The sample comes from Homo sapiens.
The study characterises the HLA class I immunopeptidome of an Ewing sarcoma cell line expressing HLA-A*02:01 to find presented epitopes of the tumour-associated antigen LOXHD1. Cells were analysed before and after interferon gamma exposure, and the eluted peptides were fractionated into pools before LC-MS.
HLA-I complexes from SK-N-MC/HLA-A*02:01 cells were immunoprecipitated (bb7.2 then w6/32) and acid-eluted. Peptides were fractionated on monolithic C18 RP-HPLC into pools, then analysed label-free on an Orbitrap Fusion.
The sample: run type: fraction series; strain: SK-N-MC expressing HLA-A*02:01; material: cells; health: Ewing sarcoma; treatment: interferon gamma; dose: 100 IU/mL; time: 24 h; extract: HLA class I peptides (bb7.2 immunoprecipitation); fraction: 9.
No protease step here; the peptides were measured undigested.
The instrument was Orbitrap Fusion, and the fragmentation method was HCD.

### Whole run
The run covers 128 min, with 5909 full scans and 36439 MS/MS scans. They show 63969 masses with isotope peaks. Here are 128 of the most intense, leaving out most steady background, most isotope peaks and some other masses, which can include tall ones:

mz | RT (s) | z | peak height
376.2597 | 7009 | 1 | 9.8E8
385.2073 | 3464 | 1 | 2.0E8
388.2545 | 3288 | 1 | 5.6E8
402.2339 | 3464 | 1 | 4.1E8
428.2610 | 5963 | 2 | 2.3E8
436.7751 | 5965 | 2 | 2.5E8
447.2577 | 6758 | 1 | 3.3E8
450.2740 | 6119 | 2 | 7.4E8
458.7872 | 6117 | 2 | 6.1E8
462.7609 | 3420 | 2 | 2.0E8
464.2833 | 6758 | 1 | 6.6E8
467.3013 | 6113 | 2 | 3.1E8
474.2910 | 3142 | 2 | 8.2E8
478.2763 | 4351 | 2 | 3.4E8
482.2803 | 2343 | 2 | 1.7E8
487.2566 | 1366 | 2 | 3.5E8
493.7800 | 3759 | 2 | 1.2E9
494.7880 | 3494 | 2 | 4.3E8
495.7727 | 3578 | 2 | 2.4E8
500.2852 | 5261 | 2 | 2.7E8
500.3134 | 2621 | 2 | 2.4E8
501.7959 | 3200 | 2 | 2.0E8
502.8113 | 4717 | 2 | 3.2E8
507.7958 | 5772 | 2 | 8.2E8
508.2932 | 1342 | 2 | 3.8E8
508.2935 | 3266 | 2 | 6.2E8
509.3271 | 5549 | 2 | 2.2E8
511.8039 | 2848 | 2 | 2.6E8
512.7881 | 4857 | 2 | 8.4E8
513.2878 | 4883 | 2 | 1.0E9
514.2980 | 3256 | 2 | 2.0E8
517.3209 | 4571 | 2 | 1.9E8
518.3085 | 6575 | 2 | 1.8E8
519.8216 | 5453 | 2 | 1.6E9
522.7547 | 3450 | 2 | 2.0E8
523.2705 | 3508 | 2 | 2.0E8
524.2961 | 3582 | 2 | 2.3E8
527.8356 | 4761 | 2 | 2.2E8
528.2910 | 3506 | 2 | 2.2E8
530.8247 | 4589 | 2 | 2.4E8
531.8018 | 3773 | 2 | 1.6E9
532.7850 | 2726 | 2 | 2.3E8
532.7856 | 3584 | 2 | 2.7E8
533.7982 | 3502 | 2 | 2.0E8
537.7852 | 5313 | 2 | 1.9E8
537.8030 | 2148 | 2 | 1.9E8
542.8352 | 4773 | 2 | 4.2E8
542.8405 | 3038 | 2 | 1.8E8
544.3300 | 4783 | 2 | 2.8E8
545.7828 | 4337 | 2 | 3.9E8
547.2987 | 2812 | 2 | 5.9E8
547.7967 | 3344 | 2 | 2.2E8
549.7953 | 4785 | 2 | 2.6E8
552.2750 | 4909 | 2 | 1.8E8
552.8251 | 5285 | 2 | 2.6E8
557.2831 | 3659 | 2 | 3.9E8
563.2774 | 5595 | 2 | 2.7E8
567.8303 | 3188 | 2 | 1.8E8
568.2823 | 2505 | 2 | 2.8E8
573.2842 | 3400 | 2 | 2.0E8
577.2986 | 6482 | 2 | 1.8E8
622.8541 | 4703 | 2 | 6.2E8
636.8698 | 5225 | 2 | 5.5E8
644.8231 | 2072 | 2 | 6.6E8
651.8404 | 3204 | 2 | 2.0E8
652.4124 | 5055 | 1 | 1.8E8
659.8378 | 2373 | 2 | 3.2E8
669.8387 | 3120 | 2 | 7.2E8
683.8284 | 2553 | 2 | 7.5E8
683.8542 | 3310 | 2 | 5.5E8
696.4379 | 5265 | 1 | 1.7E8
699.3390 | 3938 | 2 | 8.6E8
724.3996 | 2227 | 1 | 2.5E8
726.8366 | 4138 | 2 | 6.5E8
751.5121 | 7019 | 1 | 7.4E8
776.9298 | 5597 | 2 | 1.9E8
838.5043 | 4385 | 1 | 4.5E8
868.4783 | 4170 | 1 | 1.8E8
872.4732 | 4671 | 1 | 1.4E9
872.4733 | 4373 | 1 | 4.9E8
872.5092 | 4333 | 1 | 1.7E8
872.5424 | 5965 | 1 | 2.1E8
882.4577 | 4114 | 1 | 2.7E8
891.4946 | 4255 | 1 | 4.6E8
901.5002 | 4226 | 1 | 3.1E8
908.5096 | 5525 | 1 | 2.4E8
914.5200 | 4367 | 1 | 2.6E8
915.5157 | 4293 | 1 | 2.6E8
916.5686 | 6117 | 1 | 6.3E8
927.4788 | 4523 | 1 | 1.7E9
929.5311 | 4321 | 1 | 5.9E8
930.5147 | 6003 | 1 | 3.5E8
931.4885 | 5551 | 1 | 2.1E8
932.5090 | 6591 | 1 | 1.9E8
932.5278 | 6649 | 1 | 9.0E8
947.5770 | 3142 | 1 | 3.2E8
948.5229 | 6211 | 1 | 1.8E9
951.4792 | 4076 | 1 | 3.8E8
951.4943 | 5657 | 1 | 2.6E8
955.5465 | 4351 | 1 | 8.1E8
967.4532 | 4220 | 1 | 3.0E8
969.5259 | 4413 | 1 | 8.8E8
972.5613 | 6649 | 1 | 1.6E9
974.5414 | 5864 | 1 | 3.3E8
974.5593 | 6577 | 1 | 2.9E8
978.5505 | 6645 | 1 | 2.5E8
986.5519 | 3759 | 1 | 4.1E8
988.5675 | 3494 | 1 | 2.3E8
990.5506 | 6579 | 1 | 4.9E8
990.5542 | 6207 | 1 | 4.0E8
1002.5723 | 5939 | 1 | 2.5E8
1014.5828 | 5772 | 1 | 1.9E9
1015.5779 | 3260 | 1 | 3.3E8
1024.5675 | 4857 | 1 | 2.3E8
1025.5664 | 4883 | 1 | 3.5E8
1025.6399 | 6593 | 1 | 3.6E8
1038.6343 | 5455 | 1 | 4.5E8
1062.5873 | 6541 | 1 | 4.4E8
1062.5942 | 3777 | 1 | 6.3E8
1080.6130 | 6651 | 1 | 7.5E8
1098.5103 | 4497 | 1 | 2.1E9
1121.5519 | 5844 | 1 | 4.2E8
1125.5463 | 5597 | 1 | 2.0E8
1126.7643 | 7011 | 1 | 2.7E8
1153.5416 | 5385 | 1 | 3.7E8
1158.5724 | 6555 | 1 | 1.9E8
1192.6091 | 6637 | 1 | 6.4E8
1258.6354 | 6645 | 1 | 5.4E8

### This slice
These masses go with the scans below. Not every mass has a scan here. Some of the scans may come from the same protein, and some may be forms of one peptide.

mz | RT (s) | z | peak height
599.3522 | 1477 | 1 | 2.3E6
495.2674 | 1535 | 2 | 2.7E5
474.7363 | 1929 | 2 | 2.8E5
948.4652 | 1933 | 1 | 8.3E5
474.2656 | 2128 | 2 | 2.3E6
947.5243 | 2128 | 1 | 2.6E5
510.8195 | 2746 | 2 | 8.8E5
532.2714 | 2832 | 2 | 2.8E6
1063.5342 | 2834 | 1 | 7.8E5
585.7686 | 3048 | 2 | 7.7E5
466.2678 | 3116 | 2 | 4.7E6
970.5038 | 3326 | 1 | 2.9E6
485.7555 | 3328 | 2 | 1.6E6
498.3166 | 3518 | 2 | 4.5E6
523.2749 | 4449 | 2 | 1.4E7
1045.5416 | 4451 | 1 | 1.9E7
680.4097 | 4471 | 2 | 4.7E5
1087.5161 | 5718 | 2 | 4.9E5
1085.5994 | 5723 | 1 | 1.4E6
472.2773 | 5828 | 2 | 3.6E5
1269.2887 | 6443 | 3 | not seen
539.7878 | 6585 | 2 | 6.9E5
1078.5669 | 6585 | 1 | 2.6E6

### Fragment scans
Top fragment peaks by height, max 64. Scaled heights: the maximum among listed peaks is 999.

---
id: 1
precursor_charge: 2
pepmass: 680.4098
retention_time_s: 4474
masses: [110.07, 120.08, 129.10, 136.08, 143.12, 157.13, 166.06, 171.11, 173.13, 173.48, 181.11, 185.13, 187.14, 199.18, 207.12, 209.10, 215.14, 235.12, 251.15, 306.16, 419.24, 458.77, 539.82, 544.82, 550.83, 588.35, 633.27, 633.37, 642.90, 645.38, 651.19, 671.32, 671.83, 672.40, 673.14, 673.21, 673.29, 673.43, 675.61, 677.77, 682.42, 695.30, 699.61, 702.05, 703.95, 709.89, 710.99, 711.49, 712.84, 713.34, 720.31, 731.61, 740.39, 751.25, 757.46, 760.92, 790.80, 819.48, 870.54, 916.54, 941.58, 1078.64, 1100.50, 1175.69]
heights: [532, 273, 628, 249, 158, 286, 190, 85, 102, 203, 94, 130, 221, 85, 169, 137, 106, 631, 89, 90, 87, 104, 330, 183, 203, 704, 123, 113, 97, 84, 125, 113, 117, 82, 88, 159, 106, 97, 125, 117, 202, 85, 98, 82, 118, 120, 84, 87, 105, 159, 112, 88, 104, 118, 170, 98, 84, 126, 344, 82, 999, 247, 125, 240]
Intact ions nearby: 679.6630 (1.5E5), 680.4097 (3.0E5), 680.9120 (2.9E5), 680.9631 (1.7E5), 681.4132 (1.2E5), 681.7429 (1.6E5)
Peak identities: [(757.46, "y7"), (870.54, "y8 +I"), (941.58, "y9 +A"), (1078.64, "y10 +H"), (539.82, "y10^2+"), (1175.69, "y11 +P"), (588.35, "y11^2+"), (185.13, "b2 +AL"), (419.24, "b4 +PH"), (550.83, "b10^2+"), (642.90, "b12^2+ +LA"), (157.13, "a2"), (306.16, "internal PHA"), (110.07, "immonium H")]
Rank 1: ALPHAILRLDLAG
Match confidence: very high, 98%
Source protein: Actin, cytoplasmic 2 (ACTG1, P63261) (or a close relative)

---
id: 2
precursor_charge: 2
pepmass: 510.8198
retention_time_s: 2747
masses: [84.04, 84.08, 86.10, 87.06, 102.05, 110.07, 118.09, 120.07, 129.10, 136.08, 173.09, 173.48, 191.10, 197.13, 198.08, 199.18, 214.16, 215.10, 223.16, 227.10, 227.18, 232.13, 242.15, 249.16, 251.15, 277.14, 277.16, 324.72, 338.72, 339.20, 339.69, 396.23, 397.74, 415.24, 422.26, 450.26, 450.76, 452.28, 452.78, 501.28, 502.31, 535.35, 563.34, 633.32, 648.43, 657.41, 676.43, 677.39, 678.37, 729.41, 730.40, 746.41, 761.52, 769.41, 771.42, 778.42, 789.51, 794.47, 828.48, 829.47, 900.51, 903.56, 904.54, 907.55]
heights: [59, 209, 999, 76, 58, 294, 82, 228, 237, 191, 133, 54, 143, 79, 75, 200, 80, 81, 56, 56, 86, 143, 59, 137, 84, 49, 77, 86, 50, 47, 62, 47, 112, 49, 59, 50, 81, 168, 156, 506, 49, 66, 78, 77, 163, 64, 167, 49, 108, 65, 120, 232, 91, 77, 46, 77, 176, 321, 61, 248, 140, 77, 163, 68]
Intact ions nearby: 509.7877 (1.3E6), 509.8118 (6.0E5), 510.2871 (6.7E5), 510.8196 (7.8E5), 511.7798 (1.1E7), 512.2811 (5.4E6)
Peak identities: [(118.09, "y1 +V"), (232.13, "y2 +N"), (657.41, "y6"), (794.47, "y7 +H"), (397.74, "y7^2+"), (907.55, "y8 +L"), (227.18, "b2 +IL"), (676.43, "b6"), (338.72, "b6^2+"), (789.51, "b7 +L"), (903.56, "b8 +N"), (452.28, "b8^2+"), (215.10, "y2-NH3"), (199.18, "a2"), (648.43, "a6"), (761.52, "a7"), (502.31, "parent-NH3^2+"), (450.26, "internal HRGV"), (86.10, "immonium L/I"), (87.06, "immonium N"), (110.07, "immonium H")]
Rank 1: ILHRGVLNV
Match confidence: very high, 99%
Source protein: E3 ubiquitin-protein ligase RNF26 (RNF26, Q9BY78)

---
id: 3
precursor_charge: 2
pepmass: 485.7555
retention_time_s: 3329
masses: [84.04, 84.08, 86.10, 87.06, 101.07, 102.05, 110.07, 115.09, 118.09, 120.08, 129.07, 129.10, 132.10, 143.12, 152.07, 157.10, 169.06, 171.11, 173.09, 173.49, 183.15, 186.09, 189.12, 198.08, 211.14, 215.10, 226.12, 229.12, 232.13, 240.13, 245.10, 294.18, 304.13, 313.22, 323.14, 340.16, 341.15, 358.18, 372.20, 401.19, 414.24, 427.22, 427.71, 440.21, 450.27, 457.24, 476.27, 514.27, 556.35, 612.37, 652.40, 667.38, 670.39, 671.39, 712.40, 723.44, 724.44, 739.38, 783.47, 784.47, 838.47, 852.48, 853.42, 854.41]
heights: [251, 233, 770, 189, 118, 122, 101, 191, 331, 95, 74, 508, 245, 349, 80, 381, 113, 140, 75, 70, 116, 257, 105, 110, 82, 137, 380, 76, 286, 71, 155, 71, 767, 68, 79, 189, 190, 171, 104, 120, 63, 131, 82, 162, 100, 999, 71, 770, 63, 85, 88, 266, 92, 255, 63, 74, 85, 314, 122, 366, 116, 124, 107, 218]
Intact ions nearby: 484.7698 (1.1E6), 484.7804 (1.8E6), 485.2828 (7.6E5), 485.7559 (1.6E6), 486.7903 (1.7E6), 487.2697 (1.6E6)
Peak identities: [(118.09, "y1 +V"), (232.13, "y2 +N"), (457.24, "y4 +PQ"), (667.38, "y6 +PL"), (157.10, "b2 +GV"), (304.13, "b3 +M(ox)"), (401.19, "b4 +P"), (514.27, "b5 +L"), (739.38, "b7 +PQ"), (853.42, "b8 +N"), (215.10, "y2-NH3"), (440.21, "y4-NH3"), (240.13, "b3-CH4SO"), (450.27, "b5-CH4SO"), (129.10, "a2"), (183.15, "internal PL-CO"), (211.14, "internal PL"), (226.12, "internal PQ"), (245.10, "internal M(ox)P"), (340.16, "internal PQN"), (358.18, "internal M(ox)PL"), (84.04, "immonium Q-NH3"), (86.10, "immonium L/I"), (87.06, "immonium N"), (101.07, "immonium Q")]
Rank 1: GVM(ox)PLPQNV
Match confidence: very high, 99%
Source protein: Stromal membrane-associated protein 1 (SMAP1, Q8IYB5)

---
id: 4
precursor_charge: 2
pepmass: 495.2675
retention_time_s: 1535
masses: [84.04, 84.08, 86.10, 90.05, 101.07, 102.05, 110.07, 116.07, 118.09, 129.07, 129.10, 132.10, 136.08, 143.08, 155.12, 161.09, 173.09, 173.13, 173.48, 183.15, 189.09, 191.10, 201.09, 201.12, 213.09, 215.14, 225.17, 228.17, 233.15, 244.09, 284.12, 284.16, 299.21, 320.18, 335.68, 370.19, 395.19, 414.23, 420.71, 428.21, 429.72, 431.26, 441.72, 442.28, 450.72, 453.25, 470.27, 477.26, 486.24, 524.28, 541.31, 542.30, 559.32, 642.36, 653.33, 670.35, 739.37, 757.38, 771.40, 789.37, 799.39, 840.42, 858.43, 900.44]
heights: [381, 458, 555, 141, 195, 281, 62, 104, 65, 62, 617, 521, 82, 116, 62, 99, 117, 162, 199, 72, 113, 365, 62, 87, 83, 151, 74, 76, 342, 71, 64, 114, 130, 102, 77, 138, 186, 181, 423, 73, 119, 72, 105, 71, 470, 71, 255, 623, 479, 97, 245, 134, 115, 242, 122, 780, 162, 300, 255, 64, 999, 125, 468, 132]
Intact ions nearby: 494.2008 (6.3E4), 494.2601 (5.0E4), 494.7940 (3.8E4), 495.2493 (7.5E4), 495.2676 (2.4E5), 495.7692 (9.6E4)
Peak identities: [(132.10, "y1 +L"), (233.15, "y2 +T"), (320.18, "y3 +S"), (228.17, "b2 +KV"), (299.21, "b3 +A"), (414.23, "b4 +D"), (542.30, "b5 +Q"), (670.35, "b6 +Q"), (335.68, "b6^2+"), (757.38, "b7 +S"), (858.43, "b8 +T"), (429.72, "b8^2+"), (215.14, "y2-H2O"), (524.28, "b5-H2O"), (653.33, "b6-NH3"), (739.37, "b7-H2O"), (370.19, "b7-H2O^2+"), (840.42, "b8-H2O"), (420.71, "b8-H2O^2+"), (642.36, "a6"), (84.04, "immonium Q-NH3"), (84.08, "immonium K-NH3"), (86.10, "immonium L/I"), (101.07, "immonium Q")]
Rank 1: KVADQQSTL
Match confidence: very high, 99%
Source protein: Protein DGCR6L (DGCR6L, Q9BY27) (or a close relative)
Probable second peptide in the scan: RLAEAEETA [z=2] - y1 90.05, y2 191.10, b4 470.27, b5 541.31, b7 799.39, b8 900.44

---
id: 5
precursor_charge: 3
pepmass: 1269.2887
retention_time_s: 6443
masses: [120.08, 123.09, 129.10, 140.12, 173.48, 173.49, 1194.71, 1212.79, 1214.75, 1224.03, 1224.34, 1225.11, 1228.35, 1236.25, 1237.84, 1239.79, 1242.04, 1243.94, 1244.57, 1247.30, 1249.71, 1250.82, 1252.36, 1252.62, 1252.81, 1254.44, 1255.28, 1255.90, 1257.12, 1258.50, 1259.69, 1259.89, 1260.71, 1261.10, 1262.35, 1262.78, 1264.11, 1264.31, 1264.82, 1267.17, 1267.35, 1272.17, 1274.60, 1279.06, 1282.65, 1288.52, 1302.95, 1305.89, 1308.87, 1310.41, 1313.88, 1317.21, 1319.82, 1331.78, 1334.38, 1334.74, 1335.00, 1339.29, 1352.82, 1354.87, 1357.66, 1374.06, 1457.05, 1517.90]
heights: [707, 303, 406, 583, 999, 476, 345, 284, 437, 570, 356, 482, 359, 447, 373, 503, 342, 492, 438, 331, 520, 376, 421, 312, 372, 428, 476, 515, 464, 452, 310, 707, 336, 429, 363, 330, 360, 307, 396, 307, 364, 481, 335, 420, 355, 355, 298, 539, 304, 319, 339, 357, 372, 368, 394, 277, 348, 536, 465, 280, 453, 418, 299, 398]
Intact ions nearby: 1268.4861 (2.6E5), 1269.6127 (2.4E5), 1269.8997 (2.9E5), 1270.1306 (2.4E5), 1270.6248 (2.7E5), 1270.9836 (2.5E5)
Peak identities: no assignments
Rank 1: unknown

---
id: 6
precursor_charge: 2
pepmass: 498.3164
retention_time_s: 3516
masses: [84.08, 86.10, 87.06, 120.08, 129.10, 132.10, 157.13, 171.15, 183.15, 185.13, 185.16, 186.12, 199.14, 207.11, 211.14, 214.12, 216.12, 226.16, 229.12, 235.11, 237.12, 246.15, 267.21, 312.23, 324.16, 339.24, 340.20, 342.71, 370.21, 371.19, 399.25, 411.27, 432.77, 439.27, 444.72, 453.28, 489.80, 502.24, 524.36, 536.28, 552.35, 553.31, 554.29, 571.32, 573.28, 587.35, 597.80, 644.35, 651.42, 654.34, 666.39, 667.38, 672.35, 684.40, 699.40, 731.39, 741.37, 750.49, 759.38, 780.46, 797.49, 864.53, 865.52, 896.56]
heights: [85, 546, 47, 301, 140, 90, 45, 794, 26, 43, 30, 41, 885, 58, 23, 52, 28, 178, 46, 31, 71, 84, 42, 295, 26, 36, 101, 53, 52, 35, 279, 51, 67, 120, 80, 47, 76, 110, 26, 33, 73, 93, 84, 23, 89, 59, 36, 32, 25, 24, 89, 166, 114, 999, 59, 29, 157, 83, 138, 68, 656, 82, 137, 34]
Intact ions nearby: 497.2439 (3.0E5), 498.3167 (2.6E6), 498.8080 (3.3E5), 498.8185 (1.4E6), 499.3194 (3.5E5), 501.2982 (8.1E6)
Peak identities: [(132.10, "y1 +L"), (246.15, "y2 +N"), (587.35, "y5 +KNV"), (684.40, "y6 +P"), (342.71, "y6^2+"), (797.49, "y7 +L"), (399.25, "y7^2+"), (896.56, "y8 +V"), (199.14, "b2 +VV"), (312.23, "b3 +L"), (651.42, "b6 +PKN"), (750.49, "b7 +V"), (864.53, "b8 +N"), (432.77, "b8^2+"), (229.12, "y2-NH3"), (667.38, "y6-NH3"), (780.46, "y7-NH3"), (171.15, "a2"), (489.80, "parent-NH3^2+"), (183.15, "internal LP-CO"), (186.12, "internal NV-CO"), (211.14, "internal LP"), (214.12, "internal NV"), (226.16, "internal PK"), (339.24, "internal LPK"), (340.20, "internal PKN"), (439.27, "internal PKNV"), (453.28, "internal LPKN"), (553.31, "internal PKNVN"), (84.08, "immonium K-NH3"), (86.10, "immonium L/I"), (87.06, "immonium N")]
Rank 1: VVLPKNVNL
Match confidence: very high, 99%
Source protein: SWI/SNF complex subunit SMARCC1 (SMARCC1, Q92922)

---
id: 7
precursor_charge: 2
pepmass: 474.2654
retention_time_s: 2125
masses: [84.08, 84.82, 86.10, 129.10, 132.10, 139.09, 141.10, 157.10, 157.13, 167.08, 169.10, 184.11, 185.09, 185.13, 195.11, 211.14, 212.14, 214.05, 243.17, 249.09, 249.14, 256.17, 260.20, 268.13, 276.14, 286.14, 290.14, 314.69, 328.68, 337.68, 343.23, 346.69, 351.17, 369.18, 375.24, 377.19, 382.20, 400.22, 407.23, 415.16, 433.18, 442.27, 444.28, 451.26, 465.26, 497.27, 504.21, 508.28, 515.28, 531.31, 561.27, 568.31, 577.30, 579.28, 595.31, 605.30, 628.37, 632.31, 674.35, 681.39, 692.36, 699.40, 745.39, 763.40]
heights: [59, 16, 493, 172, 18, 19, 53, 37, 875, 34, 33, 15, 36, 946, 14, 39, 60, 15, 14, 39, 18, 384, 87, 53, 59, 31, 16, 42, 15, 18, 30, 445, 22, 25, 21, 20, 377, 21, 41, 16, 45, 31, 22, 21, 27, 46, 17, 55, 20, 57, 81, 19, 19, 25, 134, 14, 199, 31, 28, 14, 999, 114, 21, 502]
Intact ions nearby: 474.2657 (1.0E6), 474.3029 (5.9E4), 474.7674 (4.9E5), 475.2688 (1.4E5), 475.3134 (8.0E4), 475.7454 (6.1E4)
Peak identities: [(132.10, "y1 +I"), (260.20, "y2 +K"), (407.23, "y3 +M(ox)"), (508.28, "y4 +T"), (595.31, "y5 +S"), (692.36, "y6 +P"), (346.69, "y6^2+"), (763.40, "y7 +A"), (382.20, "y7^2+"), (185.13, "b2 +AL"), (256.17, "b3 +A"), (243.17, "y2-NH3"), (343.23, "y3-CH4SO"), (444.28, "y4-CH4SO"), (531.31, "y5-CH4SO"), (577.30, "y5-H2O"), (628.37, "y6-CH4SO"), (674.35, "y6-H2O"), (314.69, "y6-CH4SO^2+"), (337.68, "y6-H2O^2+"), (699.40, "y7-CH4SO"), (745.39, "y7-H2O"), (157.13, "a2"), (442.27, "parent-CH4SO^2+"), (465.26, "parent-H2O^2+"), (141.10, "internal AP-CO"), (157.10, "internal PS-CO"), (167.08, "internal PS-H2O"), (169.10, "internal AP"), (185.09, "internal PS"), (249.09, "internal TM(ox)"), (268.13, "internal PST-H2O"), (276.14, "internal M(ox)K"), (286.14, "internal PST"), (377.19, "internal TM(ox)K"), (433.18, "internal PSTM(ox)"), (561.27, "internal PSTM(ox)K"), (84.08, "immonium K-NH3"), (86.10, "immonium L/I")]
Rank 1: ALAPSTM(ox)KI
Match confidence: very high, 99%
Source protein: Actin, cytoplasmic 2 (ACTG1, P63261) (or a close relative)

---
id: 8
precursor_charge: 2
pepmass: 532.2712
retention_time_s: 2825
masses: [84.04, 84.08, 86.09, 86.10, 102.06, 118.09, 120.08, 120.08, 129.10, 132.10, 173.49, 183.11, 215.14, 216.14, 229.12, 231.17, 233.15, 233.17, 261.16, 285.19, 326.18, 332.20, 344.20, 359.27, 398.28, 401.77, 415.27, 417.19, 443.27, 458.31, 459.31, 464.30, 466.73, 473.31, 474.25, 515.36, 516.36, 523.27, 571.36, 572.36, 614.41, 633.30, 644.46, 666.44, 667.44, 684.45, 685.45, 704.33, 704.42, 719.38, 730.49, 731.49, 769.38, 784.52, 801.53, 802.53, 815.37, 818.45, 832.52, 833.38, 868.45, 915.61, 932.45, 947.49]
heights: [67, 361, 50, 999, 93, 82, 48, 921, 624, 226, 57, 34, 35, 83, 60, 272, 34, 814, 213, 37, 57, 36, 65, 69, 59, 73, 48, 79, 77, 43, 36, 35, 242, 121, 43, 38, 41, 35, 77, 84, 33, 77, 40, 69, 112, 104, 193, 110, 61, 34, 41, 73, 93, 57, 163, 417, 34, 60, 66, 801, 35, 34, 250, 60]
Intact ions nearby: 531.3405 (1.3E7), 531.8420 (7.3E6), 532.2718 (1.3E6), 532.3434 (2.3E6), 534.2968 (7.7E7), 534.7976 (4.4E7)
Peak identities: [(132.10, "y1 +L"), (231.17, "y2 +V"), (633.30, "b5"), (704.33, "b6 +A"), (833.38, "b7 +E"), (417.19, "b7^2+"), (932.45, "b8 +V"), (466.73, "b8^2+"), (769.38, "b7-CH4SO"), (815.37, "b7-H2O"), (868.45, "b8-CH4SO"), (523.27, "parent-H2O^2+"), (84.04, "immonium E-H2O"), (84.08, "immonium K-NH3"), (86.10, "immonium L/I"), (102.06, "immonium E")]
Rank 1: KM(ox)IDEAEVL
Match confidence: very high, 99%
Source protein: Beta-citrylglutamate synthase B (RIMKLB, Q9ULI2)
Probable second peptide in the scan: FIASKGVKLV [z=2] - y1 118.09, b2 261.16, b3 332.20, y3 359.27, y5 515.36, y7 730.49, y8 801.53

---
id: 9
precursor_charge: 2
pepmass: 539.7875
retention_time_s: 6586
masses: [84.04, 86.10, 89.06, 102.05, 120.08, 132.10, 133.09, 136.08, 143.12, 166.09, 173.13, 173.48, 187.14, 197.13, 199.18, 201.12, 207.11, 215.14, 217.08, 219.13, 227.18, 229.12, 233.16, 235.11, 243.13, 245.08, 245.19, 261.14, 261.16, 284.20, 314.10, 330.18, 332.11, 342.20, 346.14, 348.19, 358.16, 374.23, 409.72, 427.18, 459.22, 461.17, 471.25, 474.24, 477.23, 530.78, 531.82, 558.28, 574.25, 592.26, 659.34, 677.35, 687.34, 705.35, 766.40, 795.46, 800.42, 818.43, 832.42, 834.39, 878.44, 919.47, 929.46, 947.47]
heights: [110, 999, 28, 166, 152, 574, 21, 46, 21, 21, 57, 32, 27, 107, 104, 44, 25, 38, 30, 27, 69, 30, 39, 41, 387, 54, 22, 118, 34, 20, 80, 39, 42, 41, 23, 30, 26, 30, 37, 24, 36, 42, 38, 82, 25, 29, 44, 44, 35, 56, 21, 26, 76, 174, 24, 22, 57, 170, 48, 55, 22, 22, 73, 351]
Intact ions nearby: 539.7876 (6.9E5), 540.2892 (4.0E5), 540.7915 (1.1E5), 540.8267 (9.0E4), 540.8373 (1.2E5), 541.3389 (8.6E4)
Peak identities: [(132.10, "y1 +L"), (261.14, "y2 +E"), (374.23, "y3 +L"), (227.18, "b2 +LL"), (342.20, "b3 +D"), (471.25, "b4 +E"), (558.28, "b5 +S"), (705.35, "b6 +F"), (818.43, "b7 +L"), (947.47, "b8 +E"), (243.13, "y2-H2O"), (834.39, "y7-H2O"), (687.34, "b6-H2O"), (800.42, "b7-H2O"), (929.46, "b8-H2O"), (199.18, "a2"), (677.35, "a6"), (919.47, "a8"), (530.78, "parent-H2O^2+"), (201.12, "internal LD-CO"), (207.11, "internal SF-CO"), (217.08, "internal ES"), (229.12, "internal LD"), (233.16, "internal FL-CO"), (235.11, "internal SF"), (245.08, "internal DE"), (261.16, "internal FL"), (314.10, "internal DES-H2O"), (330.18, "internal SFL-H2O"), (332.11, "internal DES"), (348.19, "internal SFL"), (358.16, "internal LDE"), (477.23, "internal ESFL"), (84.04, "immonium E-H2O"), (86.10, "immonium L/I"), (102.05, "immonium E"), (120.08, "immonium F")]
Rank 1: LLDESFLEL
Match confidence: very high, 99%
Source protein: Probable ATP-dependent RNA helicase DDX28 (DDX28, Q9NUL7)

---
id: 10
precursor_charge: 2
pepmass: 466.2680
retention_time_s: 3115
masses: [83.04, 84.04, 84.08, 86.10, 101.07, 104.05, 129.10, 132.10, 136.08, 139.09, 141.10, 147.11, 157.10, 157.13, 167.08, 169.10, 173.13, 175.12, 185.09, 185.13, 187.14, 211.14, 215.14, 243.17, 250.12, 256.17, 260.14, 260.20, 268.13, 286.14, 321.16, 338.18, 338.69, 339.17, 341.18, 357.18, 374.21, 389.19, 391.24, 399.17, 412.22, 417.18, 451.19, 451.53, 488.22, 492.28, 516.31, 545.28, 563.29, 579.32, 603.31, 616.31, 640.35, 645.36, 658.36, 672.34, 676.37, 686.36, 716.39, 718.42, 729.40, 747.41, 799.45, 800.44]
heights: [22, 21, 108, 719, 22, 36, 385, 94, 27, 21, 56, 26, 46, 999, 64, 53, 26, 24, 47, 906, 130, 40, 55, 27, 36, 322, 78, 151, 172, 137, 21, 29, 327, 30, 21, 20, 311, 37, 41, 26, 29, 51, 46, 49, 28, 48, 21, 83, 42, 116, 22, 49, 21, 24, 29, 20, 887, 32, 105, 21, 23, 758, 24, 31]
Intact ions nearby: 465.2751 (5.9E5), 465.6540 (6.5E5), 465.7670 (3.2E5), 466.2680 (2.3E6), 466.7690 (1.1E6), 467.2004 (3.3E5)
Against scan 7, this peptide measures about 15.99 Da lighter. The peaks in common include that scan's b2, b3, y1 and y2. Shifted by that mass, divided by the ion's charge: scan 7's y3 to 391.24, y4 to 492.28, y5 to 579.32, y6 to 676.37, y6^2+ to 338.69.
Peak identities: [(132.10, "y1 +I"), (260.20, "y2 +K"), (391.24, "y3 +M"), (492.28, "y4 +T"), (579.32, "y5 +S"), (676.37, "y6 +P"), (338.69, "y6^2+"), (747.41, "y7 +A"), (374.21, "y7^2+"), (185.13, "b2 +AL"), (256.17, "b3 +A"), (672.34, "b7"), (800.44, "b8 +K"), (243.17, "y2-NH3"), (658.36, "y6-H2O"), (729.40, "y7-H2O"), (157.13, "a2"), (141.10, "internal AP-CO"), (157.10, "internal PS-CO"), (167.08, "internal PS-H2O"), (169.10, "internal AP"), (185.09, "internal PS"), (260.14, "internal MK"), (268.13, "internal PST-H2O"), (286.14, "internal PST"), (357.18, "internal APST"), (417.18, "internal PSTM"), (545.28, "internal PSTMK"), (84.08, "immonium K-NH3"), (86.10, "immonium L/I"), (104.05, "immonium M")]
Rank 1: ALAPSTMKI
Match confidence: very high, 99%
Source protein: Actin, cytoplasmic 2 (ACTG1, P63261) (or a close relative)

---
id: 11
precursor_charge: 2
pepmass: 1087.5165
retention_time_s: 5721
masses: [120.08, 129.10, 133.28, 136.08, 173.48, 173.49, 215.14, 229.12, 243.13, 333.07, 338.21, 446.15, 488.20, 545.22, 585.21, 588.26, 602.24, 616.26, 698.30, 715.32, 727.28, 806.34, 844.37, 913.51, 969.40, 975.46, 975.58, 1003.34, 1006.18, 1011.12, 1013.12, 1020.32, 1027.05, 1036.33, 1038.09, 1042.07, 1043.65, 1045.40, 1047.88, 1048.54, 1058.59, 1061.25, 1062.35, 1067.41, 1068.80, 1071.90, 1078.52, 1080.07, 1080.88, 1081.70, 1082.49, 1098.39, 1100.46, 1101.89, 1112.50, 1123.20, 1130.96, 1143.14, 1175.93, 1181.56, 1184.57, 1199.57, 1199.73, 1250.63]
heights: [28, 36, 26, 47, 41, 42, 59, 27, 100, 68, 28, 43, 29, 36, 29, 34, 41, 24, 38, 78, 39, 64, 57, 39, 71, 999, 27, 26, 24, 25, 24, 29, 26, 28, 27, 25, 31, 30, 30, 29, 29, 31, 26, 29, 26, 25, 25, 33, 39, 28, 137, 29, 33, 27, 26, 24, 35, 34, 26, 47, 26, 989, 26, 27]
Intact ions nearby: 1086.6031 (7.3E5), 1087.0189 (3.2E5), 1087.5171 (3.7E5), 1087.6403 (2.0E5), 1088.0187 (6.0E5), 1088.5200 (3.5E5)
Peak identities: no assignments
Rank 1: unassigned

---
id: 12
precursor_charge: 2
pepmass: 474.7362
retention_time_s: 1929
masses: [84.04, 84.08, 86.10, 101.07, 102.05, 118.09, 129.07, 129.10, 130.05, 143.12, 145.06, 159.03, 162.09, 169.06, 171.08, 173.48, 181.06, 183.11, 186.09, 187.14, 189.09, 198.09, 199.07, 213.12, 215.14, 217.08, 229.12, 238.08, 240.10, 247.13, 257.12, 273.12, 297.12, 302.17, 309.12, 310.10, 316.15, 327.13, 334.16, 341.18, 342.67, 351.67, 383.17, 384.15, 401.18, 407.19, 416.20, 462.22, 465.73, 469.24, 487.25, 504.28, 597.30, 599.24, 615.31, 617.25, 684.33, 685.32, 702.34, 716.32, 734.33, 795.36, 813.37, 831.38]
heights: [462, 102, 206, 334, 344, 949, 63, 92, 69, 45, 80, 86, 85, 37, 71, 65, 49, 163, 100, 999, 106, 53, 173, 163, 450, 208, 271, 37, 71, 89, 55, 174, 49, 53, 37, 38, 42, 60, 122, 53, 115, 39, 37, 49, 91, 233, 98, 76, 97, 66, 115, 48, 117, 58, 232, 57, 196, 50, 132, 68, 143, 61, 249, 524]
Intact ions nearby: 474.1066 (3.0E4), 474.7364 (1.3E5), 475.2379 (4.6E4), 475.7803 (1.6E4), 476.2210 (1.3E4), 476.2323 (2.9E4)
Peak identities: [(118.09, "y1 +V"), (247.13, "y2 +E"), (334.16, "y3 +S"), (462.22, "y4 +Q"), (734.33, "y7 +SGQ"), (215.14, "b2 +TL"), (302.17, "b3 +S"), (487.25, "b5 +GQ"), (615.31, "b6 +Q"), (702.34, "b7 +S"), (831.38, "b8 +E"), (229.12, "y2-H2O"), (316.15, "y3-H2O"), (716.32, "y7-H2O"), (341.18, "b4-H2O"), (469.24, "b5-H2O"), (597.30, "b6-H2O"), (684.33, "b7-H2O"), (813.37, "b8-H2O"), (187.14, "a2"), (465.73, "parent-H2O^2+"), (145.06, "internal SG"), (186.09, "internal GQ"), (189.09, "internal SE-CO"), (199.07, "internal SE-H2O"), (217.08, "internal SE"), (257.12, "internal QQ"), (273.12, "internal SGQ"), (401.18, "internal SGQQ"), (84.04, "immonium E-H2O"), (86.10, "immonium L/I"), (101.07, "immonium Q"), (102.05, "immonium E")]
Rank 1: TLSGQQSEV
Match confidence: very high, 99%
Source protein: DNA mismatch repair protein Mlh1 (MLH1, P40692)

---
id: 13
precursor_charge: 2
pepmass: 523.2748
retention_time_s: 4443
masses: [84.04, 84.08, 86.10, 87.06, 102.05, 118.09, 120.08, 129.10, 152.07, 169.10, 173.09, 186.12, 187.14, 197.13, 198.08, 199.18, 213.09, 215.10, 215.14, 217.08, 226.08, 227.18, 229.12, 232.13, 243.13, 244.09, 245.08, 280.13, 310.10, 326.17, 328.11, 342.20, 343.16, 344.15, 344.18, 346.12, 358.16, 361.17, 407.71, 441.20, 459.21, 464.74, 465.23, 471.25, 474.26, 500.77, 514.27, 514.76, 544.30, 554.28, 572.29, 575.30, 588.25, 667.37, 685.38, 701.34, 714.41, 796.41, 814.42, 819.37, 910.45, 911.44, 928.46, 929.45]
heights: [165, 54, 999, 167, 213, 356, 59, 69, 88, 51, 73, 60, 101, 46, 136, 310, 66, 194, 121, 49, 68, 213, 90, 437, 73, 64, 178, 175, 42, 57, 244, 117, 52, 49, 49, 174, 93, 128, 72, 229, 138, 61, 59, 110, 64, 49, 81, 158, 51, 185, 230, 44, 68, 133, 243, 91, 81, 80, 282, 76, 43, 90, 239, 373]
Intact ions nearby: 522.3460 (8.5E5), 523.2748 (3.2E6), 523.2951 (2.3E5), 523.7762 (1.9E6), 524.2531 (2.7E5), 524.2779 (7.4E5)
Peak identities: [(118.09, "y1 +V"), (232.13, "y2 +N"), (361.17, "y3 +E"), (474.26, "y4 +L"), (575.30, "y5 +T"), (819.37, "y7 +DE"), (227.18, "b2 +IL"), (342.20, "b3 +D"), (471.25, "b4 +E"), (572.29, "b5 +T"), (685.38, "b6 +L"), (814.42, "b7 +E"), (928.46, "b8 +N"), (215.10, "y2-NH3"), (343.16, "y3-H2O"), (344.15, "y3-NH3"), (554.28, "b5-H2O"), (667.37, "b6-H2O"), (796.41, "b7-H2O"), (910.45, "b8-H2O"), (911.44, "b8-NH3"), (199.18, "a2"), (544.30, "a5"), (514.27, "parent-H2O^2+"), (514.76, "parent-NH3^2+"), (187.14, "internal TL-CO"), (197.13, "internal TL-H2O"), (215.14, "internal TL"), (217.08, "internal DE-CO"), (226.08, "internal EN-H2O"), (229.12, "internal LD"), (243.13, "internal LE"), (244.09, "internal EN"), (245.08, "internal DE"), (326.17, "internal ETL-H2O"), (328.11, "internal DET-H2O"), (344.18, "internal ETL"), (346.12, "internal DET"), (358.16, "internal LDE"), (459.21, "internal LDET"), (84.04, "immonium E-H2O"), (86.10, "immonium L/I"), (87.06, "immonium N"), (102.05, "immonium E")]
Rank 1: ILDETLENV
Match confidence: very high, 99%
Source protein: m7GpppN-mRNA hydrolase (DCP2, Q8IU60)

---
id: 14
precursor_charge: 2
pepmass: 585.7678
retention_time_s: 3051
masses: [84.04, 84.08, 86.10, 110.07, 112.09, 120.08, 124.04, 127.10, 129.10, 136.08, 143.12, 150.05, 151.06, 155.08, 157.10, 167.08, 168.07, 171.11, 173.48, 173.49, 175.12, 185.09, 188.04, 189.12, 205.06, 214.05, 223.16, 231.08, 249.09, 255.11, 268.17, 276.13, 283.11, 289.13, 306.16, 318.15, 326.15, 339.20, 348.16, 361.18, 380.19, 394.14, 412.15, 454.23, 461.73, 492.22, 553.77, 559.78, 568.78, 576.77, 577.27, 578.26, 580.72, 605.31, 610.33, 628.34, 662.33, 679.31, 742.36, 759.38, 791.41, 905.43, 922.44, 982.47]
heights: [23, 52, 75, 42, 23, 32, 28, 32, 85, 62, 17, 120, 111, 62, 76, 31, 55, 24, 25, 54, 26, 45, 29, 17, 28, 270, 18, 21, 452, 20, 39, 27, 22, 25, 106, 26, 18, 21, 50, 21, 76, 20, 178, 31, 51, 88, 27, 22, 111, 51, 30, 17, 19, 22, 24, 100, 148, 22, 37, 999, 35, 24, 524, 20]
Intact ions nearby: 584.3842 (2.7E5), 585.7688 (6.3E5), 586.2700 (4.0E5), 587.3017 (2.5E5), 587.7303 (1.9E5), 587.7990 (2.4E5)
Peak identities: [(306.16, "y2 +RM"), (492.22, "y4 +AD"), (605.31, "y5 +I"), (662.33, "y6 +G"), (759.38, "y7 +P"), (380.19, "y7^2+"), (922.44, "y8 +Y"), (461.73, "y8^2+"), (249.09, "b2 +TM(ox)"), (412.15, "b3 +Y"), (679.31, "b6 +PGI"), (289.13, "y2-NH3"), (742.36, "y7-NH3"), (905.43, "y8-NH3"), (185.09, "b2-CH4SO"), (231.08, "b2-H2O"), (348.16, "b3-CH4SO"), (394.14, "b3-H2O"), (553.77, "parent-CH4SO^2+"), (143.12, "internal GI-CO"), (155.08, "internal PG"), (171.11, "internal GI"), (268.17, "internal PGI"), (318.15, "internal YPG"), (339.20, "internal PGIA"), (454.23, "internal PGIAD"), (610.33, "internal PGIADR"), (86.10, "immonium L/I"), (112.09, "immonium R-NH3"), (136.08, "immonium Y")]
Rank 1: TM(ox)YPGIADRM
Match confidence: very high, 99%
Source protein: Actin, cytoplasmic 2 (ACTG1, P63261) (or a close relative)

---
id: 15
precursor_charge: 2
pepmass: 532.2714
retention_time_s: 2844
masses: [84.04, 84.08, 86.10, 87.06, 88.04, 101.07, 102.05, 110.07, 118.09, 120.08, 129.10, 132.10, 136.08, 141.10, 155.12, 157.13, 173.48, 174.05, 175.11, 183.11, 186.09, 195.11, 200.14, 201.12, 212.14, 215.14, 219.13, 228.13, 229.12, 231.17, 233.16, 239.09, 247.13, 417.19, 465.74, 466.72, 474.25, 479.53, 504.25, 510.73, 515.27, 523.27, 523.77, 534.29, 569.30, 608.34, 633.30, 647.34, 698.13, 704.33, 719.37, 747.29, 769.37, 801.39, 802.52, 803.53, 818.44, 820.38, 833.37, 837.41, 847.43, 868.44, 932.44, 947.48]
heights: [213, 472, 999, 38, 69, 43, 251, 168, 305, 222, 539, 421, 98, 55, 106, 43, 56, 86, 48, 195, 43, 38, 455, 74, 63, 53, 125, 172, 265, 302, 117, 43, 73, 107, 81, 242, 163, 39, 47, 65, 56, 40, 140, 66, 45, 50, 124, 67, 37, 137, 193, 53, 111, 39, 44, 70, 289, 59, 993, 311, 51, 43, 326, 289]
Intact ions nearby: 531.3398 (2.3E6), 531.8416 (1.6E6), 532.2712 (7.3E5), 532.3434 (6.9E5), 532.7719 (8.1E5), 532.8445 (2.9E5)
Same precursor as scan 8 and at about the same time. Shared peaks include that scan's b5, b6, b7, b7^2+, b8, b8^2+, y1 and y2.
Peak identities: [(132.10, "y1 +L"), (231.17, "y2 +V"), (504.25, "b4"), (633.30, "b5 +E"), (704.33, "b6 +A"), (833.37, "b7 +E"), (417.19, "b7^2+"), (932.44, "b8 +V"), (466.72, "b8^2+"), (212.14, "b2-CH4SO"), (769.37, "b7-CH4SO"), (868.44, "b8-CH4SO"), (523.27, "parent-H2O^2+"), (84.04, "immonium E-H2O"), (84.08, "immonium K-NH3"), (86.10, "immonium L/I"), (88.04, "immonium D"), (102.05, "immonium E")]
Rank 1: KM(ox)IDEAEVL
Match confidence: very high, 99%
Source protein: Beta-citrylglutamate synthase B (RIMKLB, Q9ULI2)
Probable second peptide in the scan: KIYEGQVEV [z=2] - y1 118.09, y2 247.13, b4 534.29, b6 719.37, b7 818.44, b8 947.48

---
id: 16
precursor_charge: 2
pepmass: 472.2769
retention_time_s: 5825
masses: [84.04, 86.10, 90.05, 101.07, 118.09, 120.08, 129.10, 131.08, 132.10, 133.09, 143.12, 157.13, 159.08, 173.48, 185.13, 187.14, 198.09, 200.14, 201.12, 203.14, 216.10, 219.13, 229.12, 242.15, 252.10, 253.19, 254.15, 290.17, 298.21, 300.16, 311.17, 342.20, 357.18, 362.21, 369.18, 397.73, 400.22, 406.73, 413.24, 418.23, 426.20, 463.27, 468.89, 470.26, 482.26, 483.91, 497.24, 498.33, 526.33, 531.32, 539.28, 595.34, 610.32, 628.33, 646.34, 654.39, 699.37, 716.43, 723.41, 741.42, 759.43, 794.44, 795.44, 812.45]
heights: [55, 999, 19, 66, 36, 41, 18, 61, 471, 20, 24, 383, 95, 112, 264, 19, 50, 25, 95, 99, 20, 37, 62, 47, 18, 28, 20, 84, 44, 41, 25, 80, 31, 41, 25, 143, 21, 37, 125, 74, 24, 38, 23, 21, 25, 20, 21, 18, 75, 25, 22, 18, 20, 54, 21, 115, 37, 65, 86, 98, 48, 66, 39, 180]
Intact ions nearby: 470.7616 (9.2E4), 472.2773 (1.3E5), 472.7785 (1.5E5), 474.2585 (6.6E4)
Peak identities: [(132.10, "y1 +L"), (203.14, "y2 +A"), (290.17, "y3 +S"), (418.23, "y4 +Q"), (531.32, "y5 +L"), (646.34, "y6 +D"), (759.43, "y7 +L"), (185.13, "b2 +AL"), (298.21, "b3 +L"), (413.24, "b4 +D"), (526.33, "b5 +L"), (654.39, "b6 +Q"), (741.42, "b7 +S"), (812.45, "b8 +A"), (400.22, "y4-H2O"), (628.33, "y6-H2O"), (723.41, "b7-H2O"), (794.44, "b8-H2O"), (157.13, "a2"), (498.33, "a5"), (463.27, "parent-H2O^2+"), (131.08, "internal SA-CO"), (159.08, "internal SA"), (198.09, "internal QS-H2O"), (201.12, "internal LD-CO"), (216.10, "internal QS"), (229.12, "internal LD"), (242.15, "internal LQ"), (342.20, "internal LLD"), (357.18, "internal DLQ"), (470.26, "internal LDLQ"), (84.04, "immonium Q-NH3"), (86.10, "immonium L/I"), (101.07, "immonium Q")]
Rank 1: ALLDLQSAL
Match confidence: very high, 99%
Source protein: Myomegalin (PDE4DIP, Q5VU43)

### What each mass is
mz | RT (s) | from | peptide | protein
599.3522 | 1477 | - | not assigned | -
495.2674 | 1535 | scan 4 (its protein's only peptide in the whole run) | KVADQQSTL | DGCR6L (or a close relative) (rests on one peptide)
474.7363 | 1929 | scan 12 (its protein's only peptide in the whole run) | TLSGQQSEV | MLH1 (rests on one peptide)
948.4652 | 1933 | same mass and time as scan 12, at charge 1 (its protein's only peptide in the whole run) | TLSGQQSEV | MLH1 (rests on one peptide)
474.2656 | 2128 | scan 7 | ALAPSTM(ox)KI | ACTG1 (or a close relative)
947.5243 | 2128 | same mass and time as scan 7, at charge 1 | ALAPSTM(ox)KI | ACTG1 (or a close relative)
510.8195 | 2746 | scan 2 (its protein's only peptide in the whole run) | ILHRGVLNV | RNF26 (rests on one peptide)
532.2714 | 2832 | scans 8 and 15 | KM(ox)IDEAEVL | RIMKLB
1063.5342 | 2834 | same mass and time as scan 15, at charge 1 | KM(ox)IDEAEVL | RIMKLB
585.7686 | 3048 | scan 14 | TM(ox)YPGIADRM | ACTG1 (or a close relative)
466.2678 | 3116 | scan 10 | ALAPSTMKI | ACTG1 (or a close relative)
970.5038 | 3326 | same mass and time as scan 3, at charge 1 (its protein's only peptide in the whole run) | GVM(ox)PLPQNV | SMAP1 (rests on one peptide)
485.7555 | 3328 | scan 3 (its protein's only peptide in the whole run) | GVM(ox)PLPQNV | SMAP1 (rests on one peptide)
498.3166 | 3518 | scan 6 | VVLPKNVNL | SMARCC1
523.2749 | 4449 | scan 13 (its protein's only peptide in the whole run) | ILDETLENV | DCP2 (rests on one peptide)
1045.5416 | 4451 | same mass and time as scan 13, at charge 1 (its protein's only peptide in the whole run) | ILDETLENV | DCP2 (rests on one peptide)
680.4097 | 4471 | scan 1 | ALPHAILRLDLAG | ACTG1 (or a close relative)
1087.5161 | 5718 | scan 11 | not assigned | -
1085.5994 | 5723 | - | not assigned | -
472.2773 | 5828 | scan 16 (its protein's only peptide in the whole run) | ALLDLQSAL | PDE4DIP (rests on one peptide)
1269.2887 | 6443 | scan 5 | not assigned | -
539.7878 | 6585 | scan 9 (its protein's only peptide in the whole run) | LLDESFLEL | DDX28 (rests on one peptide)
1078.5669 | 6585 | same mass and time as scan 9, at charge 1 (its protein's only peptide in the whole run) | LLDESFLEL | DDX28 (rests on one peptide)

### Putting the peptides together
- Scans 1, 7, 10 and 14: 3 peptides of Actin, cytoplasmic 2 (ACTG1, P63261). These scans cover residues 170-182, 304-313 and 319-327 of its 375 residues. Each could also come from a close relative.